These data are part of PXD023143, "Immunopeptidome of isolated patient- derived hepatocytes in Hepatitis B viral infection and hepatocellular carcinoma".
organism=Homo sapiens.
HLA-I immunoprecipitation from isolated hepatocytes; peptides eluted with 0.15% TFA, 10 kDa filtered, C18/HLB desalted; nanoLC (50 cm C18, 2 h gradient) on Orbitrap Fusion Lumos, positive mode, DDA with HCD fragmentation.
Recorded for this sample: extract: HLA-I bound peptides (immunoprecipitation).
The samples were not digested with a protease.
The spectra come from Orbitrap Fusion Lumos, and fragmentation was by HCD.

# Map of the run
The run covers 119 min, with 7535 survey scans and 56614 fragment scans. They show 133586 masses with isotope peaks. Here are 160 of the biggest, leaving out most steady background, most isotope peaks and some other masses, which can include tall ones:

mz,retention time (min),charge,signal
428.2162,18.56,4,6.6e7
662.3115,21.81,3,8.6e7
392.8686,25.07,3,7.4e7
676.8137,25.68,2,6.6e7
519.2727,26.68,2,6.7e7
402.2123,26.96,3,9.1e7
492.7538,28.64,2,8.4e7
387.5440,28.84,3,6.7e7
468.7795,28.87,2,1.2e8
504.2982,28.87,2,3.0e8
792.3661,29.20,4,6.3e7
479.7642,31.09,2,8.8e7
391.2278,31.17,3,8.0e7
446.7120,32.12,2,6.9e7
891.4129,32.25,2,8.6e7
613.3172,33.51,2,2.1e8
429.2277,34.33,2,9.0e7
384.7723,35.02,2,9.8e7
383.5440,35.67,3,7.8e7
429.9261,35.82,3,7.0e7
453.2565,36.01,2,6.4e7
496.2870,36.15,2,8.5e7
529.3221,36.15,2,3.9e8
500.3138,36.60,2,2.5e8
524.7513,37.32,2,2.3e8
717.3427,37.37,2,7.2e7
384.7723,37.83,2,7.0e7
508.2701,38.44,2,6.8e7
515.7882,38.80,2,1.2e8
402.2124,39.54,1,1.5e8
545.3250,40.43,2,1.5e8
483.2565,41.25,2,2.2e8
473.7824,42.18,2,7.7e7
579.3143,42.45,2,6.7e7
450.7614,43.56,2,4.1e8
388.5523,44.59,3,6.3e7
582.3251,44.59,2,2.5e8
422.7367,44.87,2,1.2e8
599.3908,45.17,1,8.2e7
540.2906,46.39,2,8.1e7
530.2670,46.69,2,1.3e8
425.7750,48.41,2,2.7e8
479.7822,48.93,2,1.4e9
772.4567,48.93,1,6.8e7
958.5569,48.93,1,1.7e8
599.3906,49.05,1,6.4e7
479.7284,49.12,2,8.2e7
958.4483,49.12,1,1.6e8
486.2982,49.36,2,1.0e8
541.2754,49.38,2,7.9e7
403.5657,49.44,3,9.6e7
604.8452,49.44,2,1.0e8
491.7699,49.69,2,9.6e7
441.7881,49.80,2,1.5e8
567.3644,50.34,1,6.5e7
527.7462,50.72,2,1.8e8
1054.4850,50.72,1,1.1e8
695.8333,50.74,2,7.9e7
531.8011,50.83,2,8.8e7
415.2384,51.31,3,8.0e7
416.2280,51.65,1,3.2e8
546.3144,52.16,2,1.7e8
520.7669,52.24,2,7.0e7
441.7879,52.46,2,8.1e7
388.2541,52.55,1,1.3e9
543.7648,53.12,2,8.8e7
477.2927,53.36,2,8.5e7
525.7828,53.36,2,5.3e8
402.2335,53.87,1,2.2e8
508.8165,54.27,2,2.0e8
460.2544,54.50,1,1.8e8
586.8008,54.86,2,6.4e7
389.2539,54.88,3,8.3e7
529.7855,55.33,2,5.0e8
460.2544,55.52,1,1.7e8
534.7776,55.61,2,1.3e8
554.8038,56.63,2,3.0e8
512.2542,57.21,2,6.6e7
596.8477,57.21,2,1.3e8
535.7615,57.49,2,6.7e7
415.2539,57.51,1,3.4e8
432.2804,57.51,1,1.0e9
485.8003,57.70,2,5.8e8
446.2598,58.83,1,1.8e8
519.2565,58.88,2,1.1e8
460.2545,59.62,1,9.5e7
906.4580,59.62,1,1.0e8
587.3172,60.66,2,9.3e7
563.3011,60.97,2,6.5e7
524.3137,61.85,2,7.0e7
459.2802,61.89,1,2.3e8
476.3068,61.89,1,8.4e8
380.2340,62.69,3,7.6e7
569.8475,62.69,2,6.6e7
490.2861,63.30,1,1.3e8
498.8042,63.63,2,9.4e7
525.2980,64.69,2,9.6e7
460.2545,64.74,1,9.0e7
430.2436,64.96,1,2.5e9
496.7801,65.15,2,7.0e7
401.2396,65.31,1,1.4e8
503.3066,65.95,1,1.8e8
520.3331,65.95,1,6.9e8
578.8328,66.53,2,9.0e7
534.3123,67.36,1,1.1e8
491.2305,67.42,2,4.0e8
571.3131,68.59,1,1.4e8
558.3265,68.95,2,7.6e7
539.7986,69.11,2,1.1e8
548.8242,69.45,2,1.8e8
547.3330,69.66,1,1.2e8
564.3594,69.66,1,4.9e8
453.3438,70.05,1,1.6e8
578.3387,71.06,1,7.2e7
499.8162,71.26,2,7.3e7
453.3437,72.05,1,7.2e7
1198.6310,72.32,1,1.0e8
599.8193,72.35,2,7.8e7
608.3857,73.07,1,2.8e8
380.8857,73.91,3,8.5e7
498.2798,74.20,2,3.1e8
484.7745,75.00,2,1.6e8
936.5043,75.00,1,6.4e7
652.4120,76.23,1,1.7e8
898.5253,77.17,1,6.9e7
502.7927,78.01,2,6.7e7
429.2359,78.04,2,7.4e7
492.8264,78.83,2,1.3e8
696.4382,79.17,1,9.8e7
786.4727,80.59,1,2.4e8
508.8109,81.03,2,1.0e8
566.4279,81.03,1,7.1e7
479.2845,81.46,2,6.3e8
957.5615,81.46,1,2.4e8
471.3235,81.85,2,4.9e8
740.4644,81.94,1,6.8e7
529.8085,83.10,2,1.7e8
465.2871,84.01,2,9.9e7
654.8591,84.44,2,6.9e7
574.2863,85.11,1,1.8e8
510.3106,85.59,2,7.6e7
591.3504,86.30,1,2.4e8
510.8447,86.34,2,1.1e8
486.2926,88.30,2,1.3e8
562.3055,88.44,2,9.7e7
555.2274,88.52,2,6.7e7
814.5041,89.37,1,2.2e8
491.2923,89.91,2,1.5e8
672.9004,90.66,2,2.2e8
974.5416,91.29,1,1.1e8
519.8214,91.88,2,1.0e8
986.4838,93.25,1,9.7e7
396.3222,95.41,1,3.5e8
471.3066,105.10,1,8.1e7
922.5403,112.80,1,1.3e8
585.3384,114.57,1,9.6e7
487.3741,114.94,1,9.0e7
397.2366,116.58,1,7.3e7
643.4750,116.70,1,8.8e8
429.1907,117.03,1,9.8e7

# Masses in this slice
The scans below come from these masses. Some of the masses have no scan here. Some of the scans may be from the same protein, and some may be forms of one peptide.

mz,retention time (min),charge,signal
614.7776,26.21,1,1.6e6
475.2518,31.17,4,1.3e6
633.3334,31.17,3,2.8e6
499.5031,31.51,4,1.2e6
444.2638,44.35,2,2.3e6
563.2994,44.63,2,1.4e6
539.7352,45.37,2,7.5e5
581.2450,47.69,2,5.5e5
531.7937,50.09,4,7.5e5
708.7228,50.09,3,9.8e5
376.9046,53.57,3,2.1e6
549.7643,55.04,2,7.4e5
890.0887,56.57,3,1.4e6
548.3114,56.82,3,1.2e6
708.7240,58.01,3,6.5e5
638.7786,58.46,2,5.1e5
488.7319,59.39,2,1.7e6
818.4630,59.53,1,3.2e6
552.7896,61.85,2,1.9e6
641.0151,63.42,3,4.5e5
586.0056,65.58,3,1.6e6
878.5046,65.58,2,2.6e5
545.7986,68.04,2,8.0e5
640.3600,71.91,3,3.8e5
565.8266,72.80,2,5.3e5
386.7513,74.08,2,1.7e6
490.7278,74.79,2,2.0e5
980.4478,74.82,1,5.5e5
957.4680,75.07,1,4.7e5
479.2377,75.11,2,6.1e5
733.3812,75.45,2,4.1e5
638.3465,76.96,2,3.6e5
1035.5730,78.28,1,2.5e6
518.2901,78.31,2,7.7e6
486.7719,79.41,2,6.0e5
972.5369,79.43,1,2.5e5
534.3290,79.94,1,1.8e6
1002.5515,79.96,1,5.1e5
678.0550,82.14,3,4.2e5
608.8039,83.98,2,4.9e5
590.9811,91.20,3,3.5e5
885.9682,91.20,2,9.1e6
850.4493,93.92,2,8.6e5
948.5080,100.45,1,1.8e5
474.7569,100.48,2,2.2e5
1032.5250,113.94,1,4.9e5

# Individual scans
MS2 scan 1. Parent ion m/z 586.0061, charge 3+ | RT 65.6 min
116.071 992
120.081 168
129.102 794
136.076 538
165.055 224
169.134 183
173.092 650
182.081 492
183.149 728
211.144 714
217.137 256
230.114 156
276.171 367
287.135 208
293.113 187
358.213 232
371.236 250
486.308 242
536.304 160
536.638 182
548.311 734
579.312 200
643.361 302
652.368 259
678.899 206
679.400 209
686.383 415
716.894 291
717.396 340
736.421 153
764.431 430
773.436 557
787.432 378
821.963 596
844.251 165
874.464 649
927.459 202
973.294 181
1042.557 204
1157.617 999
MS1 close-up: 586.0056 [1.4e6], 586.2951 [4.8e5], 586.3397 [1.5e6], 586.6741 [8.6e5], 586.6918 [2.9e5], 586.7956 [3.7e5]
Peak assignments: y1 (116.071) | y2 (173.092) | y3 (230.114) | y4 (287.135) | y8 (686.383) | y9 (787.432) | y10 (874.464) | y13 (1157.617) | y13^2 (579.312) | y14^2 (643.361) | y15^2 (716.894) | y16^2 (773.436) | y17^2 (821.963) | y17^3 (548.311) | b2 (211.144) | b13^2 (678.899) | y12-18 (1042.557) | y16-18^2 (764.431) | a2 (183.149) | internal FK (276.171) | internal PLF (358.213) | internal PLFK (486.308) | imm. F (120.081) | b13^2 iso1 (679.400) | y15^2 iso1 (717.396)
Candidates:
1. LPLFKPSVSTSKAIGGGP, probability 99%
Source protein: Electrogenic aspartate/glutamate antiporter SLC25A13, mitochondrial (SLC25A13, Q9UJS0)

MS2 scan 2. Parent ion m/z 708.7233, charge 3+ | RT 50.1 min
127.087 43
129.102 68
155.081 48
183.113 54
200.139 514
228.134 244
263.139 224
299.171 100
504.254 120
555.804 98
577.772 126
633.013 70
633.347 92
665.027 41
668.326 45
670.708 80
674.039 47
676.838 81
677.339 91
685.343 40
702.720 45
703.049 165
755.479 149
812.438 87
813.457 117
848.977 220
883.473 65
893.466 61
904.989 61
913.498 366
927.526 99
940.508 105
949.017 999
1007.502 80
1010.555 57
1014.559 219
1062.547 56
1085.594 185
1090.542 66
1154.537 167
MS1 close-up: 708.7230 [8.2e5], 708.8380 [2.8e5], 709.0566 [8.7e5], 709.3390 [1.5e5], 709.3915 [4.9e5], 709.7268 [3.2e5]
Peak assignments: y7 (755.479) | y9 (927.526) | y10 (1014.559) | y11 (1085.594) | y15^2 (813.457) | y16^2 (848.977) | y17^2 (913.498) | y18^2 (949.017) | y18^3 (633.013) | y19^3 (670.708) | b2 (228.134) | b3 (299.171) | b10^2 (555.804) | b13^2 (685.343) | y17-17^2 (904.989) | b8-18 (893.466) | b13-17^2 (676.838) | a2 (200.139) | p-18^3 (702.720) | p-17^3 (703.049) | y18^3 iso1 (633.347) | b13-17^2 iso1 (677.339)
Candidates:
1. NLAEAQRQKASGDSARPVLL, probability 90%
Source protein: Electrogenic aspartate/glutamate antiporter SLC25A13, mitochondrial (SLC25A13, Q9UJS0)

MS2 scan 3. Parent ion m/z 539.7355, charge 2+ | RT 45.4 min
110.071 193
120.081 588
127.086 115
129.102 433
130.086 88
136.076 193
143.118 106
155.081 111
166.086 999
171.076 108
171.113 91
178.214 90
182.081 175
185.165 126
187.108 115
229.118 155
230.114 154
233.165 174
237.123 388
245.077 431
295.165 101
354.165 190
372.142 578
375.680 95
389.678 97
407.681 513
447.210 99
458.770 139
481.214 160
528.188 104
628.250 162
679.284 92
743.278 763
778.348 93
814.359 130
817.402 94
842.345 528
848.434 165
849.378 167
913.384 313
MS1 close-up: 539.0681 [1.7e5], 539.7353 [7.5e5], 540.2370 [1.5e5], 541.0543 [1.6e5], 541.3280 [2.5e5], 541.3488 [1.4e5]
Peak assignments: y1 (166.086) | y2 (237.123) | b4 (481.214) | b5 (628.250) | b6 (743.278) | b6^2 (372.142) | b7 (842.345) | b8 (913.384) | b7-64 (778.348) | b8-64 (849.378) | internal VA-28 (143.118) | internal VA (171.113) | internal HQM(+15.99)D (528.188) | imm. H (110.071) | imm. F (120.081)
Candidates:
1. SQHQM(+15.99)DVAF, probability 99%
Source protein: Pyridoxal-dependent decarboxylase domain-containing protein 1 (PDXDC1, Q6P996) (or a close relative)

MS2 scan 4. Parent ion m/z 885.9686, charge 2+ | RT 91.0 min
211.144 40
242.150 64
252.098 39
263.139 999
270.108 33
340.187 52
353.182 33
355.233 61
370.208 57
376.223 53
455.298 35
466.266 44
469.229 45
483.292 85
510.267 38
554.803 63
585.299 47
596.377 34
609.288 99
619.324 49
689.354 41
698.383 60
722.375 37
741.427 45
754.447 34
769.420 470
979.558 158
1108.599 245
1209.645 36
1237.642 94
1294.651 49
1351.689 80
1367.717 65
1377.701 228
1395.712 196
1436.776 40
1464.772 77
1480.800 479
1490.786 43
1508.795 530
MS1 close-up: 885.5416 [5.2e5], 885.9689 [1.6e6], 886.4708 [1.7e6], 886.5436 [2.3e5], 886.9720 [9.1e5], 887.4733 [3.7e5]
Peak assignments: y2 (263.139) | y3 (376.223) | b5 (585.299) | b6 (698.383) | b7 (769.420) | b9 (979.558) | b10 (1108.599) | b10^2 (554.803) | b11 (1237.642) | b11^2 (619.324) | b13 (1395.712) | b14 (1508.795) | b13-18 (1377.701) | b13-18^2 (689.354) | b14-18 (1490.786) | a7 (741.427) | a11 (1209.645) | a13 (1367.717) | a14 (1480.800) | internal PL (211.144) | internal PLE (340.187) | internal PLEE (469.229)
Candidates:
1. ADIERIAPLEEGTLPF, probability 99%
Source protein: Electrogenic aspartate/glutamate antiporter SLC25A13, mitochondrial (SLC25A13, Q9UJS0)

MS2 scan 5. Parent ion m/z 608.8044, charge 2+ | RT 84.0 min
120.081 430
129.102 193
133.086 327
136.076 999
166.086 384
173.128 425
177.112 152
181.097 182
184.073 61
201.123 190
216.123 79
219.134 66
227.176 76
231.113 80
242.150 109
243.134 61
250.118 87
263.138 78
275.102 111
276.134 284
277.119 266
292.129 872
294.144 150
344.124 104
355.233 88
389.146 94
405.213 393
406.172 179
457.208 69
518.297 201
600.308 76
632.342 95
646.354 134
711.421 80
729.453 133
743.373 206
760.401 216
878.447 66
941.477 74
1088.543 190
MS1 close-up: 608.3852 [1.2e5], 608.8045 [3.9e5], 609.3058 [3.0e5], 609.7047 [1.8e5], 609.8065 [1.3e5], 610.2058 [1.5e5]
Peak assignments: y1 (166.086) | y2 (294.144) | y3 (457.208) | b2 (292.129) | b3 (405.213) | b4 (518.297) | b5 (646.354) | b6 (760.401) | y2-18 (276.134) | y2-17 (277.119) | b2-17 (275.102) | b6-17 (743.373) | internal IL (227.176) | internal QI (242.150) | internal QIL (355.233) | internal QNY (406.172) | imm. F (120.081) | imm. Y (136.076)
Candidates:
1. YQILQNYQF, probability 99%
Source protein: Exportin-T (XPOT, O43592)

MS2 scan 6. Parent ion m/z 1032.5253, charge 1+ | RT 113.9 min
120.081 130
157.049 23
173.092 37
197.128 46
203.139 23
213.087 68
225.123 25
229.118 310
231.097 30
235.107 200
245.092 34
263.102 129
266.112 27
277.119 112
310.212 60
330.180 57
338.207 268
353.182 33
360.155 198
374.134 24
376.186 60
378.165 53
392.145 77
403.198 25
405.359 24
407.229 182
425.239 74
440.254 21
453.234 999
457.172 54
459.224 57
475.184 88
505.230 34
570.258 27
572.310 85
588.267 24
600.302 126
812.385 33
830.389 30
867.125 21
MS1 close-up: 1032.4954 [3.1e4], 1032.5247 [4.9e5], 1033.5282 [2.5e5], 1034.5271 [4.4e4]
Peak assignments: y2 (203.139) | b2 (225.123) | b3 (338.207) | b4 (453.234) | b5 (600.302) | b7 (830.389) | b7-18 (812.385) | a2 (197.128) | a3 (310.212) | a4 (425.239) | a5 (572.310) | internal TA (173.092) | internal ET-18 (213.087) | internal LD (229.118) | internal ET (231.097) | internal DF-28 (235.107) | internal DF (263.102) | internal FE (277.119) | internal FET-18 (360.155) | internal DFE-18 (374.134) | internal LDF (376.186) | internal FET (378.165) | internal DFE (392.145) | internal LDFE (505.230) | imm. F (120.081)
Candidates:
1. (-17.03)-QILDFETAL, probability 99%
Source protein: Endothelin-converting enzyme 1 (ECE1, P42892)

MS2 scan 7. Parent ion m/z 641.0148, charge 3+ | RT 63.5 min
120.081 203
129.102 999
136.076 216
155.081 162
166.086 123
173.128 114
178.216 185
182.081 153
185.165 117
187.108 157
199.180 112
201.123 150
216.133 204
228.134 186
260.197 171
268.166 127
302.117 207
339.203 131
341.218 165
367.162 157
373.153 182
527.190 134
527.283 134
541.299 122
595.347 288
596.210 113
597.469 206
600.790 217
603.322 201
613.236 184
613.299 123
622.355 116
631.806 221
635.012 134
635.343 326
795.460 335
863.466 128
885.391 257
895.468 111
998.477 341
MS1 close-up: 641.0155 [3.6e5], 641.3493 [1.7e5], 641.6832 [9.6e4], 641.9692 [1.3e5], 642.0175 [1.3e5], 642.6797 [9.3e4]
Peak assignments: y2 (260.197) | y5 (595.347) | y7 (795.460) | b8 (885.391) | b9 (998.477) | b16^2 (895.468) | b4-18 (367.162) | a2 (155.081) | p-18^3 (635.012) | p-17^3 (635.343) | imm. F (120.081)
Candidates:
1. (-17.03)-QATTENKELKTVTFSKL, probability 90%
Source protein: Delta(3,5)-Delta(2,4)-dienoyl-CoA isomerase, mitochondrial (ECH1, Q13011)

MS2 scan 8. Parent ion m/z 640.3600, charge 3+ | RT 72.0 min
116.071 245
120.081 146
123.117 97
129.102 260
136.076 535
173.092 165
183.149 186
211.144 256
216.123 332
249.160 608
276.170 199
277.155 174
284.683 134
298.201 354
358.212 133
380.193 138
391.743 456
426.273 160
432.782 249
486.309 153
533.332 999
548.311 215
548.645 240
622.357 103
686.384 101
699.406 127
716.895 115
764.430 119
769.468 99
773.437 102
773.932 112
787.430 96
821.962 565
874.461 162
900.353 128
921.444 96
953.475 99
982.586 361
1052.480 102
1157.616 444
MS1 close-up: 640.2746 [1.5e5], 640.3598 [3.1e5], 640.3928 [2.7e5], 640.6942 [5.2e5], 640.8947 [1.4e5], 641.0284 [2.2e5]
Against scan 1, this peptide measures about 163.06 Da heavier. The peaks in common include that scan's y8, y9, y10, y13, y15^2, y16^2, y17^2 and y17^3.
Peak assignments: y1 (116.071) | y2 (173.092) | y8 (686.384) | y9 (787.430) | y10 (874.461) | y13 (1157.616) | y15^2 (716.895) | y16^2 (773.437) | y17^2 (821.962) | y17^3 (548.311) | b2 (277.155) | y16-18^2 (764.430) | a2 (249.160) | internal PLF (358.212) | internal PLFK (486.309) | imm. F (120.081) | imm. Y (136.076) | y17^3 iso1 (548.645) | y16^2 iso1 (773.932)
Candidates:
1. YLPLFKPSVSTSKAIGGGP, probability 99%
Source protein: Electrogenic aspartate/glutamate antiporter SLC25A13, mitochondrial (SLC25A13, Q9UJS0)

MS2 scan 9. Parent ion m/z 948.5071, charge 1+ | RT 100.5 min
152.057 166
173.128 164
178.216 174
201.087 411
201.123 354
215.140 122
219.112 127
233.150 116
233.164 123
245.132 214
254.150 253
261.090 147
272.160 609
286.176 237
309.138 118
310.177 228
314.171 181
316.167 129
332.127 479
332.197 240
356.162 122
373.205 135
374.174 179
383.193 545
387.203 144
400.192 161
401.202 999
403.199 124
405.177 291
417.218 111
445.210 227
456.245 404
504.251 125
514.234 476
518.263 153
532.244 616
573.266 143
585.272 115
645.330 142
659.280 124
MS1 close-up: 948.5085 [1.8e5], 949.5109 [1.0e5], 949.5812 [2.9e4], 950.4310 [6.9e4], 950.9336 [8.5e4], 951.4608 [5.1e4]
Peak assignments: y2 (233.150) | b2 (201.123) | b3 (272.160) | b4 (401.202) | b5 (532.244) | b6 (645.330) | y2-18 (215.140) | y3-18 (286.176) | b4-18 (383.193) | b5-18 (514.234) | a2 (173.128) | a4 (373.205) | a5 (504.251) | internal AE (201.087) | internal MI (245.132) | internal EM (261.090) | internal LAE (314.171) | internal MIA (316.167) | internal AEM (332.127) | internal EMI-18 (356.162) | internal EMI (374.174) | internal MIAT (417.218) | internal LAEM (445.210)
Candidates:
1. SLAEMIATL, probability 99%
Source protein: Kinase D-interacting substrate of 220 kDa (KIDINS220, Q9ULH0)

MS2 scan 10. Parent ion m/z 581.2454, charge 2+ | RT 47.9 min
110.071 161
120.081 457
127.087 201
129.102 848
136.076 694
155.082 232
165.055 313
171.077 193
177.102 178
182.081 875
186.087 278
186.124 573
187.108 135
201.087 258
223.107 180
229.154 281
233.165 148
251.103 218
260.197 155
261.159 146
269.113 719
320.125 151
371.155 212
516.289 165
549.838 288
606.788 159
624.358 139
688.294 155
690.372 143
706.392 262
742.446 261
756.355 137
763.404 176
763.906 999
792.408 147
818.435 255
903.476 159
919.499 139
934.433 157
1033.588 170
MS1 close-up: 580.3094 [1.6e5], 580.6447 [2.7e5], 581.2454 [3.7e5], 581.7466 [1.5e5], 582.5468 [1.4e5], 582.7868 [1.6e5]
Peak assignments: y1 (182.081) | y2 (269.113) | b2 (186.087) | y2-18 (251.103) | imm. F (120.081) | imm. Y (136.076)
Candidates:
1. GQNNTFSGSSY, probability 70%
2. something unlisted, probability 30%
Source protein: Zinc finger MIZ domain-containing protein 1 (ZMIZ1, Q9ULJ6), if the peptide is right

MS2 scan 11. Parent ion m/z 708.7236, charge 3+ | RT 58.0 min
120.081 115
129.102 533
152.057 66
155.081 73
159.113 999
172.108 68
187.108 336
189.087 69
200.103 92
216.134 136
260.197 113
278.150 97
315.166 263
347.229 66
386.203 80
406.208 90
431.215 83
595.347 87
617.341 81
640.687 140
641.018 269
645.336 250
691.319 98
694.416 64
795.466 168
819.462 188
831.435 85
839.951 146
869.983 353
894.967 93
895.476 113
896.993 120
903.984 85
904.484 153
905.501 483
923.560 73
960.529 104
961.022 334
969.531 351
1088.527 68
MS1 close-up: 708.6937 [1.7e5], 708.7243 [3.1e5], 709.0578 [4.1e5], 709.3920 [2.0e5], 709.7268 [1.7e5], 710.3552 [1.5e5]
Against scan 7, this peptide measures about 203.13 Da heavier. The peaks in common include scan 7's y2, y5 and y7. Moved by the same mass: that scan's b8 to 1088.527 (b10 here).
Peak assignments: y2 (260.197) | y3 (347.229) | y5 (595.347) | y6 (694.416) | y7 (795.466) | y8 (923.560) | y14^2 (819.462) | y15^2 (869.983) | y16^2 (905.501) | y17^2 (969.531) | b2 (187.108) | b3 (315.166) | b4 (386.203) | b10 (1088.527) | y16-17^2 (896.993) | y17-18^2 (960.529) | y17-17^2 (961.022) | a2 (159.113) | internal QA-28 (172.108) | internal QA (200.103) | internal SK (216.134) | imm. F (120.081)
Candidates:
1. SVQATTENKELKTVTFSKL, probability 99%
Source protein: Delta(3,5)-Delta(2,4)-dienoyl-CoA isomerase, mitochondrial (ECH1, Q13011)

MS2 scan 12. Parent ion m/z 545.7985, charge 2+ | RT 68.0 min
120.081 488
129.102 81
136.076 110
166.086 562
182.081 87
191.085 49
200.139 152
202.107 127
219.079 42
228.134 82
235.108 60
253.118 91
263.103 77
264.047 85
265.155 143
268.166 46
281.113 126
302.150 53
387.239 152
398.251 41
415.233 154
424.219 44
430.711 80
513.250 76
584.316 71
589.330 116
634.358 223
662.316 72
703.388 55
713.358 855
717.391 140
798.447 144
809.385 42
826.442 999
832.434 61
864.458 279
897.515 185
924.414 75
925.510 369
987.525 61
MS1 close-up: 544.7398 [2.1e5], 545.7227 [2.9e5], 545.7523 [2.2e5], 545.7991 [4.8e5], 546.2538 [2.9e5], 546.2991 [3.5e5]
Peak assignments: y1 (166.086) | y2 (265.155) | b3 (398.251) | b5 (584.316) | b6 (713.358) | b7 (826.442) | b8 (925.510) | a7 (798.447) | a8 (897.515) | imm. F (120.081)
Candidates:
1. RIQGEEIVF, probability 99%
Source protein: Basement membrane-specific heparan sulfate proteoglycan core protein (HSPG2, P98160)

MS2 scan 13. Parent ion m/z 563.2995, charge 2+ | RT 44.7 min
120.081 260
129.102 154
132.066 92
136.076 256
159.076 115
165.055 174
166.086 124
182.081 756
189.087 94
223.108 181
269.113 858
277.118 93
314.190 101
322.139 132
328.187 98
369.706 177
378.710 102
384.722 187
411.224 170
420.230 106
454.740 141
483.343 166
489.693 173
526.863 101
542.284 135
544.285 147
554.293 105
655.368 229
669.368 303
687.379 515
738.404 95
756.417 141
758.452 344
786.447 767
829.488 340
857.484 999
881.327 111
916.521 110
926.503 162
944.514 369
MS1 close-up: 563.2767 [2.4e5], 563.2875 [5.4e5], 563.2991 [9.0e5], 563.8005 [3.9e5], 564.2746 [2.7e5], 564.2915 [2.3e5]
Peak assignments: y1 (182.081) | y2 (269.113) | b7 (687.379) | b8 (786.447) | b9 (857.484) | b10 (944.514) | y3-18 (322.139) | b7-18 (669.368) | b8-18^2 (384.722) | b10-18 (926.503) | a8 (758.452) | a9 (829.488) | a10 (916.521) | p-18^2 (554.293) | internal AS (159.076) | imm. Y (136.076)
Candidates:
1. RVISSGSVASY, probability 90%
Source protein: Basement membrane-specific heparan sulfate proteoglycan core protein (HSPG2, P98160)

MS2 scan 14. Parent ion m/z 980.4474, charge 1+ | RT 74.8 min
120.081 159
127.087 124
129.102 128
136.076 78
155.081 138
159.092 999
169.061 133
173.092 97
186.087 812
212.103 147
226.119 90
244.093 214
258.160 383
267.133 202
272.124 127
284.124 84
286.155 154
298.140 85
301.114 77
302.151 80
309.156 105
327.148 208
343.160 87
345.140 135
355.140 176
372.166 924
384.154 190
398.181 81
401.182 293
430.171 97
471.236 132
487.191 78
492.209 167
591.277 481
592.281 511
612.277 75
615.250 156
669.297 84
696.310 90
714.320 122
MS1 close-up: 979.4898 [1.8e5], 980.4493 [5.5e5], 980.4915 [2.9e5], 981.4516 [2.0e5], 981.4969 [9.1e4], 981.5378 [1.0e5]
Peak assignments: y2 (267.133) | b2 (186.087) | b3 (372.166) | b4 (471.236) | b7 (714.320) | y5-18 (492.209) | y6-18 (591.277) | b7-18 (696.310) | internal AT-18 (155.081) | internal AT (173.092) | internal DGA (244.093) | internal WV-28 (258.160) | internal VDG (272.124) | internal WV (286.155) | internal VDGA (343.160) | internal DGAT (345.140) | internal WVD (401.182) | imm. F (120.081) | imm. W (159.092)
Candidates:
1. GQWVDGATF, probability 99%
Source protein: C-type lectin domain family 2 member B (CLEC2B, Q92478)

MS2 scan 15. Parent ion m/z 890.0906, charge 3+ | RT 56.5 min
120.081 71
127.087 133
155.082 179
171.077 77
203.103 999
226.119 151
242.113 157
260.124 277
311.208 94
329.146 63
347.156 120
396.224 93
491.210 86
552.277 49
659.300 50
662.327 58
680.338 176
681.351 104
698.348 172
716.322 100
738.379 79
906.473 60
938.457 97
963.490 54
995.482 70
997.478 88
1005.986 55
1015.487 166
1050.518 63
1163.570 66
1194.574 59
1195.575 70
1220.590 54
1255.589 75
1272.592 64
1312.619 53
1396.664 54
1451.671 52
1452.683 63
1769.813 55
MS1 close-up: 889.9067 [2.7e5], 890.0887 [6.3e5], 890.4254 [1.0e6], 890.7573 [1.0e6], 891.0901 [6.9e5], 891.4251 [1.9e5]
Peak assignments: no assignments
Candidates: no reliable match

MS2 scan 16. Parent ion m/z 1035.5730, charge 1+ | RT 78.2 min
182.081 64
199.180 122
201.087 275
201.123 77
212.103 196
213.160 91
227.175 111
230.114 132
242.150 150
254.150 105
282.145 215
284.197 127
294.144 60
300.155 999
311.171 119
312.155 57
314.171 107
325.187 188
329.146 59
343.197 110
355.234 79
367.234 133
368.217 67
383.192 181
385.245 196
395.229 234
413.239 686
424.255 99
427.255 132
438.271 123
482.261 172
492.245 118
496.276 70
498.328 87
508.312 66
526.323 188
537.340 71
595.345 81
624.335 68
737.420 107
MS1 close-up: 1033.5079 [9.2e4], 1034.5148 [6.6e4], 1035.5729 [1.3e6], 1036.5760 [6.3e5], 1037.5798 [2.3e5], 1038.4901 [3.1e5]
Peak assignments: y1 (182.081) | b2 (201.087) | b3 (300.155) | b4 (413.239) | b5 (526.323) | y4-18 (492.245) | b4-18 (395.229) | b5-18 (508.312) | b7-18 (737.420) | a4 (385.245) | a5 (498.328) | internal LI-28 (199.180) | internal TV (201.123) | internal QT-18 (212.103) | internal VL (213.160) | internal LI (227.175) | internal QT (230.114) | internal IQ (242.150) | internal AVL (284.197) | internal IQT-18 (325.187) | internal IQT (343.197) | internal LIQ (355.234)
Candidates:
1. EAVLIQTVY, probability 99%
Source protein: Basement membrane-specific heparan sulfate proteoglycan core protein (HSPG2, P98160)

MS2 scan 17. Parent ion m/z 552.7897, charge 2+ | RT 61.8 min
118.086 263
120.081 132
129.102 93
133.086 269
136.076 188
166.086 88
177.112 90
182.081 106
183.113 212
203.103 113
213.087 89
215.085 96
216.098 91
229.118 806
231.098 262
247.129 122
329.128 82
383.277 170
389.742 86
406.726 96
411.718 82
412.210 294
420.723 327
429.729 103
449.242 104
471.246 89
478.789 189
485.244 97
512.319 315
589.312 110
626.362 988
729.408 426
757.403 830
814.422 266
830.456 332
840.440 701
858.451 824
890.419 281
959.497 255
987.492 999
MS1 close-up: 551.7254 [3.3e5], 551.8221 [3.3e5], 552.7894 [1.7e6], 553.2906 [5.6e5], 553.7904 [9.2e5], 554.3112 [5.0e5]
Peak assignments: y1 (118.086) | y2 (247.129) | b3 (383.277) | b4 (512.319) | b5 (626.362) | b6 (757.403) | b7 (858.451) | b7^2 (429.729) | b8 (987.492) | y2-18 (229.118) | b7-18 (840.440) | b7-18^2 (420.723) | b8-18^2 (485.244) | a6 (729.408) | a7 (830.456) | a8 (959.497) | internal TE-28 (203.103) | internal TE-18 (213.087) | internal TE (231.098)
Candidates:
1. RLLENMTEV, probability 99%
Source protein: Pyridoxal-dependent decarboxylase domain-containing protein 1 (PDXDC1, Q6P996)

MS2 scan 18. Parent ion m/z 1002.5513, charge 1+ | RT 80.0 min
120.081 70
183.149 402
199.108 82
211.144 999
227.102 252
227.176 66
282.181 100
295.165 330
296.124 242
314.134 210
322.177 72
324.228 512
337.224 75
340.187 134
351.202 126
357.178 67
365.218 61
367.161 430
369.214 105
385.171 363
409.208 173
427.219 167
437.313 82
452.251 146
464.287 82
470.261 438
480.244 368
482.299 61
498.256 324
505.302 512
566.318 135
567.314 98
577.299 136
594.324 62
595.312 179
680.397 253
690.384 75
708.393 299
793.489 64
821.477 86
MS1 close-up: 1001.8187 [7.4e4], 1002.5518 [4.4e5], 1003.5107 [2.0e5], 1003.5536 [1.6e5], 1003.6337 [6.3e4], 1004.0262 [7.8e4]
Peak assignments: y2 (295.165) | y4 (505.302) | b2 (211.144) | b3 (340.187) | b4 (427.219) | b5 (498.256) | b6 (595.312) | b7 (708.393) | b8 (821.477) | b4-18 (409.208) | b5-18 (480.244) | b6-18 (577.299) | b7-18 (690.384) | a2 (183.149) | a5 (470.261) | a6 (567.314) | a7 (680.397) | internal PE-28 (199.108) | internal PE (227.102) | internal LI (227.176) | internal APL (282.181) | internal PES-18 (296.124) | internal PES (314.134) | internal PLI (324.228) | internal SAPL (369.214) | internal PESA (385.171)
Candidates:
1. LPESAPLIY, probability 99%
Source protein: 5'-nucleotidase domain-containing protein 1 (NT5DC1, Q5TFE4)

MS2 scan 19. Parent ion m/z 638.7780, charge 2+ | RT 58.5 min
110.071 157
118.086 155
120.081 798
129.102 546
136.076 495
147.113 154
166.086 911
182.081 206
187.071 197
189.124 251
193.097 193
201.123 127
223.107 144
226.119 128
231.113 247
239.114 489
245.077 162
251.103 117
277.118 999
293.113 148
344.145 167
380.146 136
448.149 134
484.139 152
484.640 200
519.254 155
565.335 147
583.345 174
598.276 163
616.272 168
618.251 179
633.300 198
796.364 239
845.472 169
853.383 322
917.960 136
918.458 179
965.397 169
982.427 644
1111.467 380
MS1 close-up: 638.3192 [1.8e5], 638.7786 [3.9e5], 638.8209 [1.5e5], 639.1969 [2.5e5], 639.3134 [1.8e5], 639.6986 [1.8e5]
Peak assignments: y1 (166.086) | b4 (519.254) | b5 (633.300) | b6 (796.364) | b7 (853.383) | b8 (982.427) | b9 (1111.467) | y2-18 (277.118) | b5-17 (616.272) | b8-17 (965.397) | internal GE (187.071) | imm. F (120.081) | imm. Y (136.076)
Candidates:
1. KQFDNYGEEF, probability 99%
Source protein: ATP-dependent RNA helicase DDX1 (DDX1, Q92499)

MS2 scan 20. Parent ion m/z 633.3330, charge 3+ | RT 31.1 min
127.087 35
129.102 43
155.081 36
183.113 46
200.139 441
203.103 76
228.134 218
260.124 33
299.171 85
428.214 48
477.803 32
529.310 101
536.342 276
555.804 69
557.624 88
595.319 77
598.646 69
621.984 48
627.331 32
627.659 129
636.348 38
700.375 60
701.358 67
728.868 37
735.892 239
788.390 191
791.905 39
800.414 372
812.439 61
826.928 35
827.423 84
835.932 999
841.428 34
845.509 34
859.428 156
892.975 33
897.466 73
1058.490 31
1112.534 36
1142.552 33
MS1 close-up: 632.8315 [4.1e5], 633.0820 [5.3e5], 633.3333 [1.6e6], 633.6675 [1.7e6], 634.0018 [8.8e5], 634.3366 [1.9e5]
Relative to scan 2, this peptide measures about 226.17 Da lighter. Shared peaks include scan 2's b2, b3 and b10^2. Shifted by that mass, divided by the ion's charge: that scan's y7 to 529.310 (y5 here), y9 to 701.358 (y7 here), y10 to 788.390 (y8 here), y11 to 859.428 (y9 here), y15^2 to 700.375 (y13^2 here).
Peak assignments: y5 (529.310) | y7 (701.358) | y8 (788.390) | y9 (859.428) | y12^2 (636.348) | y13^2 (700.375) | y14^2 (735.892) | y15^2 (800.414) | y16^2 (835.932) | y16^3 (557.624) | y17^3 (595.319) | b2 (228.134) | b3 (299.171) | b4 (428.214) | b10^2 (555.804) | y15-17^2 (791.905) | y16-18^2 (826.928) | y16-17^2 (827.423) | a2 (200.139) | p-18^3 (627.331) | p-17^3 (627.659)
Candidates:
1. NLAEAQRQKASGDSARPV, probability 99%
Source protein: Electrogenic aspartate/glutamate antiporter SLC25A13, mitochondrial (SLC25A13, Q9UJS0)

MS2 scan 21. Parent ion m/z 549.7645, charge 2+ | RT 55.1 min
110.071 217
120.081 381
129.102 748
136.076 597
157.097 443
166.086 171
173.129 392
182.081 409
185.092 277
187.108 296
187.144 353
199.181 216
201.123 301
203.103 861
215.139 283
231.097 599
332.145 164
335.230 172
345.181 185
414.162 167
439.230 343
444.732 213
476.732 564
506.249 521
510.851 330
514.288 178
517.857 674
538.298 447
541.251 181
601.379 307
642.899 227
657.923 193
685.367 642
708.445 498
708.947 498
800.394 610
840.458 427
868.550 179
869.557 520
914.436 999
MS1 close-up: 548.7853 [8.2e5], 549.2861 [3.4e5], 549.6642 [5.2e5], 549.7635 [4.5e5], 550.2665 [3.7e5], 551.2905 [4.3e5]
Peak assignments: y1 (182.081) | y3 (439.230) | y4 (538.298) | y5 (685.367) | y6 (800.394) | y7 (914.436) | y8^2 (506.249) | b2 (185.092) | b4 (414.162) | a2 (157.097) | p-17^2 (541.251) | imm. F (120.081) | imm. Y (136.076)
Candidates:
1. SPNDFVTRY, probability 99%
Source protein: Electrogenic aspartate/glutamate antiporter SLC25A13, mitochondrial (SLC25A13, Q9UJS0)

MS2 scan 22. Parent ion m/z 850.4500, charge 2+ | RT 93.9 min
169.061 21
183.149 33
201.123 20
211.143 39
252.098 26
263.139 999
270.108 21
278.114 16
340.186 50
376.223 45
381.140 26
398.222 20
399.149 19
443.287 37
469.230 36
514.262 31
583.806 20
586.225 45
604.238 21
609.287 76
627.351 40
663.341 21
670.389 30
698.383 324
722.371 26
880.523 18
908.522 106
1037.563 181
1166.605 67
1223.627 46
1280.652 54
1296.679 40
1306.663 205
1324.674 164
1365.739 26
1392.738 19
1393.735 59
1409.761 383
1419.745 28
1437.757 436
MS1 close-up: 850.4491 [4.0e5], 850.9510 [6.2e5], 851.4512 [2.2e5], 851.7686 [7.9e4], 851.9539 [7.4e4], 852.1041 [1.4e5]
Compared with scan 4, this peptide measures about 71.04 Da lighter. Shared peaks include scan 4's y2 and y3. Shifted by that mass: that scan's b5 to 514.262 (b4 here), b6 to 627.351 (b5 here), b7 to 698.383 (b6 here), b9 to 908.522 (b8 here), b10 to 1037.563 (b9 here).
Peak assignments: y2 (263.139) | y3 (376.223) | y6 (663.341) | b4 (514.262) | b5 (627.351) | b6 (698.383) | b7^2 (398.222) | b8 (908.522) | b9 (1037.563) | b10 (1166.605) | b10^2 (583.806) | b11 (1223.627) | b12 (1324.674) | b13 (1437.757) | b12-18 (1306.663) | b13-18 (1419.745) | a2 (201.123) | a6 (670.389) | a8 (880.523) | a12 (1296.679) | a13 (1409.761) | internal PL-28 (183.149) | internal PL (211.143) | internal PLE (340.186) | internal PLEE (469.230)
Candidates:
1. DIERIAPLEEGTLPF, probability 99%
Source protein: Electrogenic aspartate/glutamate antiporter SLC25A13, mitochondrial (SLC25A13, Q9UJS0)

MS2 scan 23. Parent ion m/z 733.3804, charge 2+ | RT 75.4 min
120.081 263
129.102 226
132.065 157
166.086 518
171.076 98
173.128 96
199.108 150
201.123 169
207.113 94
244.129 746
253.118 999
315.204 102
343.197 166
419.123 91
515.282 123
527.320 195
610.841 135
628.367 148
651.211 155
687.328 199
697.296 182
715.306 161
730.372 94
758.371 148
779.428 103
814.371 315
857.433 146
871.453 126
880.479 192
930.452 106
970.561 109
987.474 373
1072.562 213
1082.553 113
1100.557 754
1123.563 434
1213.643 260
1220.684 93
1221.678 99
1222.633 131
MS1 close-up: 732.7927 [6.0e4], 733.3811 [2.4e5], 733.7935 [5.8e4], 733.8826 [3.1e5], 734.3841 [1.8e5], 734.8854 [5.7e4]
Peak assignments: y1 (166.086) | y2 (253.118) | y7 (779.428) | y8 (880.479) | y10 (1123.563) | y11 (1222.633) | b3 (244.129) | b4 (343.197) | b7 (687.328) | b9 (930.452) | b10 (987.474) | b11 (1100.557) | b12 (1213.643) | b11-18 (1082.553) | a4 (315.204) | a11 (1072.562) | internal IS-28 (173.128) | internal IS (201.123) | imm. F (120.081)
Candidates:
1. SGVVDQTKDGLISF, probability 99%
Source protein: Electrogenic aspartate/glutamate antiporter SLC25A13, mitochondrial (SLC25A13, Q9UJS0)

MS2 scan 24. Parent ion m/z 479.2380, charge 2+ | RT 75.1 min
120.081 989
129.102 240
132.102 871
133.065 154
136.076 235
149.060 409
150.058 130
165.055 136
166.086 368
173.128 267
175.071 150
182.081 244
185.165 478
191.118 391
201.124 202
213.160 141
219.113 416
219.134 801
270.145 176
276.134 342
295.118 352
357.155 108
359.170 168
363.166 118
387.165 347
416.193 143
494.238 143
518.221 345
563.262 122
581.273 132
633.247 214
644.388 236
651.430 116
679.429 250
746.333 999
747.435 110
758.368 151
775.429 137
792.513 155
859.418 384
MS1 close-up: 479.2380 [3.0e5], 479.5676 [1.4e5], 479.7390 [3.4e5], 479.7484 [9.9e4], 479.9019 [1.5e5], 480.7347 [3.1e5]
Peak assignments: y1 (132.102) | y2 (219.134) | b2 (219.113) | b4 (494.238) | b5 (581.273) | y2-18 (201.124) | b5-18 (563.262) | a2 (191.118) | internal FQS (363.166) | imm. F (120.081)
Candidates:
1. FAFQSASSL, probability 99%
Source protein: Meiosis regulator and mRNA stability factor 1 (MARF1, Q9Y4F3)

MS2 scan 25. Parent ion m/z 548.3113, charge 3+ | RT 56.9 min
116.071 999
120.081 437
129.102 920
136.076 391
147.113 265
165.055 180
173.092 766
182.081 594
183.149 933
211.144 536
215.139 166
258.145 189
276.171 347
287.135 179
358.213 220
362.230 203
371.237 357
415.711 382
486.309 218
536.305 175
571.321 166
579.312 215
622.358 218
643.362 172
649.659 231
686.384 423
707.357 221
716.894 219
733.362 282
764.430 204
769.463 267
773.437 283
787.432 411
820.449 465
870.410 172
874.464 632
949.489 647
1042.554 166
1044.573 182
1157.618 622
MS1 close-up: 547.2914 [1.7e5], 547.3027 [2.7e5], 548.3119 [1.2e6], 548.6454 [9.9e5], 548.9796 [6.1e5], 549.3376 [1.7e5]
Against scan 1, this peptide measures about 113.08 Da lighter. Recurring here: scan 1's y8, y9, y10, y13, y13^2, y14^2, y15^2 and y16^2. Shifted by that mass, divided by the ion's charge: scan 1's b13^2 to 622.358 (b12^2 here).
Peak assignments: y1 (116.071) | y2 (173.092) | y4 (287.135) | y8 (686.384) | y9 (787.432) | y10 (874.464) | y13 (1157.618) | y13^2 (579.312) | y14^2 (643.362) | y15^2 (716.894) | y16^2 (773.437) | b2 (211.144) | b3 (358.213) | b4 (486.309) | b7 (769.463) | b10 (1044.573) | b12^2 (622.358) | b16^2 (764.430) | y12-18 (1042.554) | a2 (183.149) | internal FK (276.171) | imm. F (120.081)
Candidates:
1. PLFKPSVSTSKAIGGGP, probability 99%
Source protein: Electrogenic aspartate/glutamate antiporter SLC25A13, mitochondrial (SLC25A13, Q9UJS0)

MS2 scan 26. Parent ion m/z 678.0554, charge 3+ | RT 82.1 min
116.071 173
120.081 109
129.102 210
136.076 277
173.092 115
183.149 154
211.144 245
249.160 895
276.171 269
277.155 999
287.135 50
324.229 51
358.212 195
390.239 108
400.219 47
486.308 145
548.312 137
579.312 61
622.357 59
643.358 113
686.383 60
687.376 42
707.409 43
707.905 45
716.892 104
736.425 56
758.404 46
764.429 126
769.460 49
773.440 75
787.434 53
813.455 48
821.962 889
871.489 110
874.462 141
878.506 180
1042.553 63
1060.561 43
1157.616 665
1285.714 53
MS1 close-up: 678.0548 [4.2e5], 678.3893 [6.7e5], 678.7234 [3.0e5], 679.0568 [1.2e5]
Compared with scan 8, the neutral mass is about 113.09 Da heavier. The peaks in common include that scan's y8, y9, y10, y13, y15^2, y16^2, y17^2 and y17^3. Moved by the same mass: scan 8's b2 to 390.239 (b3 here).
Peak assignments: y1 (116.071) | y2 (173.092) | y4 (287.135) | y5 (400.219) | y8 (686.383) | y9 (787.434) | y10 (874.462) | y12 (1060.561) | y13 (1157.616) | y13^2 (579.312) | y14 (1285.714) | y14^2 (643.358) | y15^2 (716.892) | y16^2 (773.440) | y17^2 (821.962) | y17^3 (548.312) | y18^2 (878.506) | b2 (277.155) | b3 (390.239) | y12-18 (1042.553) | y16-18^2 (764.429) | y17-17^2 (813.455) | a2 (249.160) | internal LP-28 (183.149) | internal LP (211.144) | internal FK (276.171) | internal LPL (324.229) | internal PLF (358.212) | internal PLFK (486.308) | imm. F (120.081) | imm. Y (136.076)
Candidates:
1. LYLPLFKPSVSTSKAIGGGP, probability 99%
Source protein: Electrogenic aspartate/glutamate antiporter SLC25A13, mitochondrial (SLC25A13, Q9UJS0)

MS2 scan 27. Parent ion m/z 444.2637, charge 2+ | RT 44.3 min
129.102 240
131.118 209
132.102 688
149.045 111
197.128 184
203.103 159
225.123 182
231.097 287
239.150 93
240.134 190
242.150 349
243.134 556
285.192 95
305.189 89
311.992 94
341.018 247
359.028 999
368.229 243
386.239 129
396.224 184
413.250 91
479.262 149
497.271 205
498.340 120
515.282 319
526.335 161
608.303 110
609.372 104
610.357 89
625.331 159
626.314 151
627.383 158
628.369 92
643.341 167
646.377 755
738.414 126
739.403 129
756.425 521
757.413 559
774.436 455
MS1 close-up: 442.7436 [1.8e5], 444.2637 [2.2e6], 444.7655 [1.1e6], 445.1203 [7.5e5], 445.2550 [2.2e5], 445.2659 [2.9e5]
Peak assignments: y1 (132.102) | y6 (646.377) | y7 (774.436) | b2 (242.150) | b5 (526.335) | b6 (627.383) | b7 (756.425) | y2-18 (243.134) | y6-18 (628.369) | y7-17 (757.413) | b2-17 (225.123) | b6-18 (609.372) | b6-17 (610.357) | b6-18^2 (305.189) | b7-18 (738.414) | b7-17 (739.403) | a5 (498.340) | internal TE-28 (203.103) | internal TE (231.097) | internal KGV (285.192) | internal KGVT (386.239) | internal QKGV (413.250)
Candidates:
1. IQKGVTEL, probability 99%
Source protein: Sperm-associated antigen 16 protein (SPAG16, Q8N0X2)

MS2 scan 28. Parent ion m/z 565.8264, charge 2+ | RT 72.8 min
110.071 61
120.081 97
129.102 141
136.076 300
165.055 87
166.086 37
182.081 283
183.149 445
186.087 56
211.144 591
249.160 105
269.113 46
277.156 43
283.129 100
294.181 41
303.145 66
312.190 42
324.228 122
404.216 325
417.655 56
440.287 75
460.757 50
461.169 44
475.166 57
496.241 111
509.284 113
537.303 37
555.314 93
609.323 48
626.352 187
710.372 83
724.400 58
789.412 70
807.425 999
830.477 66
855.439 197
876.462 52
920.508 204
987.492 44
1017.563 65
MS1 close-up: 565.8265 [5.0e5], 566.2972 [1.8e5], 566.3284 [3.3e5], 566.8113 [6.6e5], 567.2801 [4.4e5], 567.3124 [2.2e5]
Peak assignments: y1 (182.081) | y4 (496.241) | y5 (609.323) | y6 (710.372) | y7 (807.425) | y7^2 (404.216) | y8 (920.508) | y8^2 (460.757) | y9 (1017.563) | y9^2 (509.284) | b2 (211.144) | b3 (324.228) | y7-18 (789.412) | a2 (183.149) | internal LPT-18 (294.181) | internal LPT (312.190) | internal PTIK (440.287) | internal PTIKD (555.314) | internal PTIKDA (626.352) | imm. Y (136.076)
Candidates:
1. LPLPTIKDAY, probability 99%
Source protein: Basement membrane-specific heparan sulfate proteoglycan core protein (HSPG2, P98160)

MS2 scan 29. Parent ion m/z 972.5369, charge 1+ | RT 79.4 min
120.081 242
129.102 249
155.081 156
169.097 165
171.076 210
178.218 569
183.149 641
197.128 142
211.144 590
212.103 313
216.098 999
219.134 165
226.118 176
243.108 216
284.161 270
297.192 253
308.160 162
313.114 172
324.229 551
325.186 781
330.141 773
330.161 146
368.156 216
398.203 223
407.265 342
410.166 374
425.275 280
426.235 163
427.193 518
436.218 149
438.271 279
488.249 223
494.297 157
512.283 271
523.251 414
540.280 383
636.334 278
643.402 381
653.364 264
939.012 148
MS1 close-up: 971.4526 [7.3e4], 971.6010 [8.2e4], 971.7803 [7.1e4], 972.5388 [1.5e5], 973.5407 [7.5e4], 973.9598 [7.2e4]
Peak assignments: y2 (219.134) | y6 (643.402) | b2 (216.098) | b3 (330.141) | b4 (427.193) | b5 (540.280) | b6 (653.364) | b4-17 (410.166) | b5-17 (523.251) | b6-17 (636.334) | a5 (512.283) | internal PIL (324.229) | internal NPI (325.186) | internal PILT (425.275) | internal NPIL (438.271)
Candidates:
1. SQNPILTSL, probability 99%
Source protein: Mediator of RNA polymerase II transcription subunit 1 (MED1, Q15648)

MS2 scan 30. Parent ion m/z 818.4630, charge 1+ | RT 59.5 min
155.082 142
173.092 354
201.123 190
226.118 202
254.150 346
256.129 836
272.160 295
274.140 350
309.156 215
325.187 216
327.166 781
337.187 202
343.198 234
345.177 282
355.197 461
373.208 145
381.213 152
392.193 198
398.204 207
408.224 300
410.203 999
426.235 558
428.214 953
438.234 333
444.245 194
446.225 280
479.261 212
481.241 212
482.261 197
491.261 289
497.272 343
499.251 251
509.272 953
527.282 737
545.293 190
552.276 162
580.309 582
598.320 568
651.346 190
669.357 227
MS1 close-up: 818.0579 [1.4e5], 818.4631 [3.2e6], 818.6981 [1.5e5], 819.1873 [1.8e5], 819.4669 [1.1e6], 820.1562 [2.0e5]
Peak assignments: b2 (173.092) | b3 (274.140) | b4 (345.177) | b5 (446.225) | b6 (545.293) | b4-18 (327.166) | b5-18 (428.214) | b6-18 (527.282) | b7-18 (598.320) | b8-18 (669.357) | internal ATV-18 (254.150) | internal ATV (272.160) | internal ATVA (343.198) | internal TATV (373.208)
Candidates:
1. TATATVAAL, probability 95%
Source protein: Zinc finger MIZ domain-containing protein 1 (ZMIZ1, Q9ULJ6) (or a close relative)

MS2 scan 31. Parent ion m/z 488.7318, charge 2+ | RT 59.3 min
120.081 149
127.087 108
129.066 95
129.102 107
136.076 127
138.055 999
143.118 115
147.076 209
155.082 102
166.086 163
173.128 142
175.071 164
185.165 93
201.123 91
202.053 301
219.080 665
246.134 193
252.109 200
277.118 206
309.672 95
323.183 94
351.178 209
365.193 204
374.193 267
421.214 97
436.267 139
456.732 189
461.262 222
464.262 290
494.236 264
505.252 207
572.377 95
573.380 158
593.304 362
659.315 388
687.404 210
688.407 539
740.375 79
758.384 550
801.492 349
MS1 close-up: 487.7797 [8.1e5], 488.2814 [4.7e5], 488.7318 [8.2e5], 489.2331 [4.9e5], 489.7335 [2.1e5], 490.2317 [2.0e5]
Peak assignments: y1 (166.086) | y6 (659.315) | y7 (758.384) | b2 (219.080) | y2-18 (277.118) | y7-18 (740.375) | b2-64 (155.082) | b6-64 (505.252) | p-64^2 (456.732) | internal GGH (252.109) | internal VGGH (351.178) | internal GGHL (365.193) | imm. F (120.081)
Candidates:
1. AM(+15.99)VGGHLEF, probability 90%
Source protein: Basement membrane-specific heparan sulfate proteoglycan core protein (HSPG2, P98160)

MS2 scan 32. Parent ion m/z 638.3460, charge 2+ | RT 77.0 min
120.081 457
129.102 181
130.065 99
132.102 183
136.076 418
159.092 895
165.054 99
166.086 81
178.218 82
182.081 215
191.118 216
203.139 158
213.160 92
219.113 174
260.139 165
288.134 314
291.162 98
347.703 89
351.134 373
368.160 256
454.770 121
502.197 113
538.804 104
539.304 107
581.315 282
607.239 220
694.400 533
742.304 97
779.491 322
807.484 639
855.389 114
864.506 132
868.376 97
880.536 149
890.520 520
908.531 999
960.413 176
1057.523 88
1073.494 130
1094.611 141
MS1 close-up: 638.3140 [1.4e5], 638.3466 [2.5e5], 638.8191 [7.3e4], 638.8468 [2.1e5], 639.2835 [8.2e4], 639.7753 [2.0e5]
Peak assignments: y1 (182.081) | y2 (368.160) | b5 (581.315) | b5^2 (291.162) | b6 (694.400) | b6^2 (347.703) | b7 (807.484) | b8 (908.531) | b8^2 (454.770) | b9 (1094.611) | b8-18 (890.520) | b9-18^2 (538.804) | a7 (779.491) | a8 (880.536) | internal TW-28 (260.139) | internal TW (288.134) | imm. Y (136.076) | imm. W (159.092) | b9-18^2 iso1 (539.304)
Candidates:
1. RQPQAIITWY, probability 99%
Source protein: Basement membrane-specific heparan sulfate proteoglycan core protein (HSPG2, P98160)

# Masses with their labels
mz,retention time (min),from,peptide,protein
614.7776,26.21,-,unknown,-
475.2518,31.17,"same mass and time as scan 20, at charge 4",NLAEAQRQKASGDSARPV,SLC25A13
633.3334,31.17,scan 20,NLAEAQRQKASGDSARPV,SLC25A13
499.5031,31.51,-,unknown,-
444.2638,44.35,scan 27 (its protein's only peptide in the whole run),IQKGVTEL,SPAG16 (rests on one peptide)
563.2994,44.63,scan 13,RVISSGSVASY,HSPG2
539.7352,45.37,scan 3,SQHQM(+15.99)DVAF,PDXDC1 (or a close relative)
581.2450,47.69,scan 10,GQNNTFSGSSY (uncertain),"ZMIZ1, if the peptide is right"
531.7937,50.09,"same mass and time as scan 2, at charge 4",NLAEAQRQKASGDSARPVLL,SLC25A13
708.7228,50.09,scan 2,NLAEAQRQKASGDSARPVLL,SLC25A13
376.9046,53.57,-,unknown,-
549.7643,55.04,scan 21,SPNDFVTRY,SLC25A13
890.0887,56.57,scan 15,unknown,-
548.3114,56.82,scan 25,PLFKPSVSTSKAIGGGP,SLC25A13
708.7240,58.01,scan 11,SVQATTENKELKTVTFSKL,ECH1
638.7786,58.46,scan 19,KQFDNYGEEF,DDX1
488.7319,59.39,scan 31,AM(+15.99)VGGHLEF,HSPG2
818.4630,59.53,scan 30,TATATVAAL,ZMIZ1 (or a close relative)
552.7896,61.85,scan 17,RLLENMTEV,PDXDC1
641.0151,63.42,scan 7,(-17.03)-QATTENKELKTVTFSKL,ECH1
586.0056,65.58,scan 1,LPLFKPSVSTSKAIGGGP,SLC25A13
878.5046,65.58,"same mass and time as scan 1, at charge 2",LPLFKPSVSTSKAIGGGP,SLC25A13
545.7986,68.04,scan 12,RIQGEEIVF,HSPG2
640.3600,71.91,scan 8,YLPLFKPSVSTSKAIGGGP,SLC25A13
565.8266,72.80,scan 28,LPLPTIKDAY,HSPG2
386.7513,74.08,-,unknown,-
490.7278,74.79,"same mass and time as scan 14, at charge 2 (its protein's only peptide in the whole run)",GQWVDGATF,CLEC2B (rests on one peptide)
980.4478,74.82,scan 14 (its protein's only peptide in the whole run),GQWVDGATF,CLEC2B (rests on one peptide)
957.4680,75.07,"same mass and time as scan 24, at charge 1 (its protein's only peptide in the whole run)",FAFQSASSL,MARF1 (rests on one peptide)
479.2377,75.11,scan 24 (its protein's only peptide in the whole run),FAFQSASSL,MARF1 (rests on one peptide)
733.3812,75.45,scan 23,SGVVDQTKDGLISF,SLC25A13
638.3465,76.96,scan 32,RQPQAIITWY,HSPG2
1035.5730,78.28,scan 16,EAVLIQTVY,HSPG2
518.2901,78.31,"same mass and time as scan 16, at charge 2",EAVLIQTVY,HSPG2
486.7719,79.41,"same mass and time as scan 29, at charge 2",SQNPILTSL,MED1
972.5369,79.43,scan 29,SQNPILTSL,MED1
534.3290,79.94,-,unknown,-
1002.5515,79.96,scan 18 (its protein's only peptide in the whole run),LPESAPLIY,NT5DC1 (rests on one peptide)
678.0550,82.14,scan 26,LYLPLFKPSVSTSKAIGGGP,SLC25A13
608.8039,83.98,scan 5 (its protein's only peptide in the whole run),YQILQNYQF,XPOT (rests on one peptide)
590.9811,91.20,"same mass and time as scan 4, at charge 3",ADIERIAPLEEGTLPF,SLC25A13
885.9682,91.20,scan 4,ADIERIAPLEEGTLPF,SLC25A13
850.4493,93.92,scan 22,DIERIAPLEEGTLPF,SLC25A13
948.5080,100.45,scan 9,SLAEMIATL,KIDINS220
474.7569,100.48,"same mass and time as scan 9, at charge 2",SLAEMIATL,KIDINS220
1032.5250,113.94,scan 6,(-17.03)-QILDFETAL,ECE1

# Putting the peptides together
- Scans 1, 2, 4, 8, 20, 21, 22, 23, 25 and 26: 10 peptides of Electrogenic aspartate/glutamate antiporter SLC25A13, mitochondrial (SLC25A13, Q9UJS0). These scans cover residues 36-44, 62-75, 288-323 and 656-675 of its 675 residues.
- Scans 3 and 17: 2 peptides of Pyridoxal-dependent decarboxylase domain-containing protein 1 (PDXDC1, Q6P996). These scans cover residues 212-220 and 604-612 of its 788 residues. 1 of the peptides could also come from a close relative.
- Scans 7 and 11: 2 peptides of Delta(3,5)-Delta(2,4)-dienoyl-CoA isomerase, mitochondrial (ECH1, Q13011). These scans cover residues 310-328 of its 328 residues.
- Scans 12, 13, 16, 28, 31 and 32: 6 peptides of Basement membrane-specific heparan sulfate proteoglycan core protein (HSPG2, P98160). These scans cover residues 167-177, 690-698, 2655-2664, 3674-3683, 3824-3832 and 3983-3991 of its 4391 residues.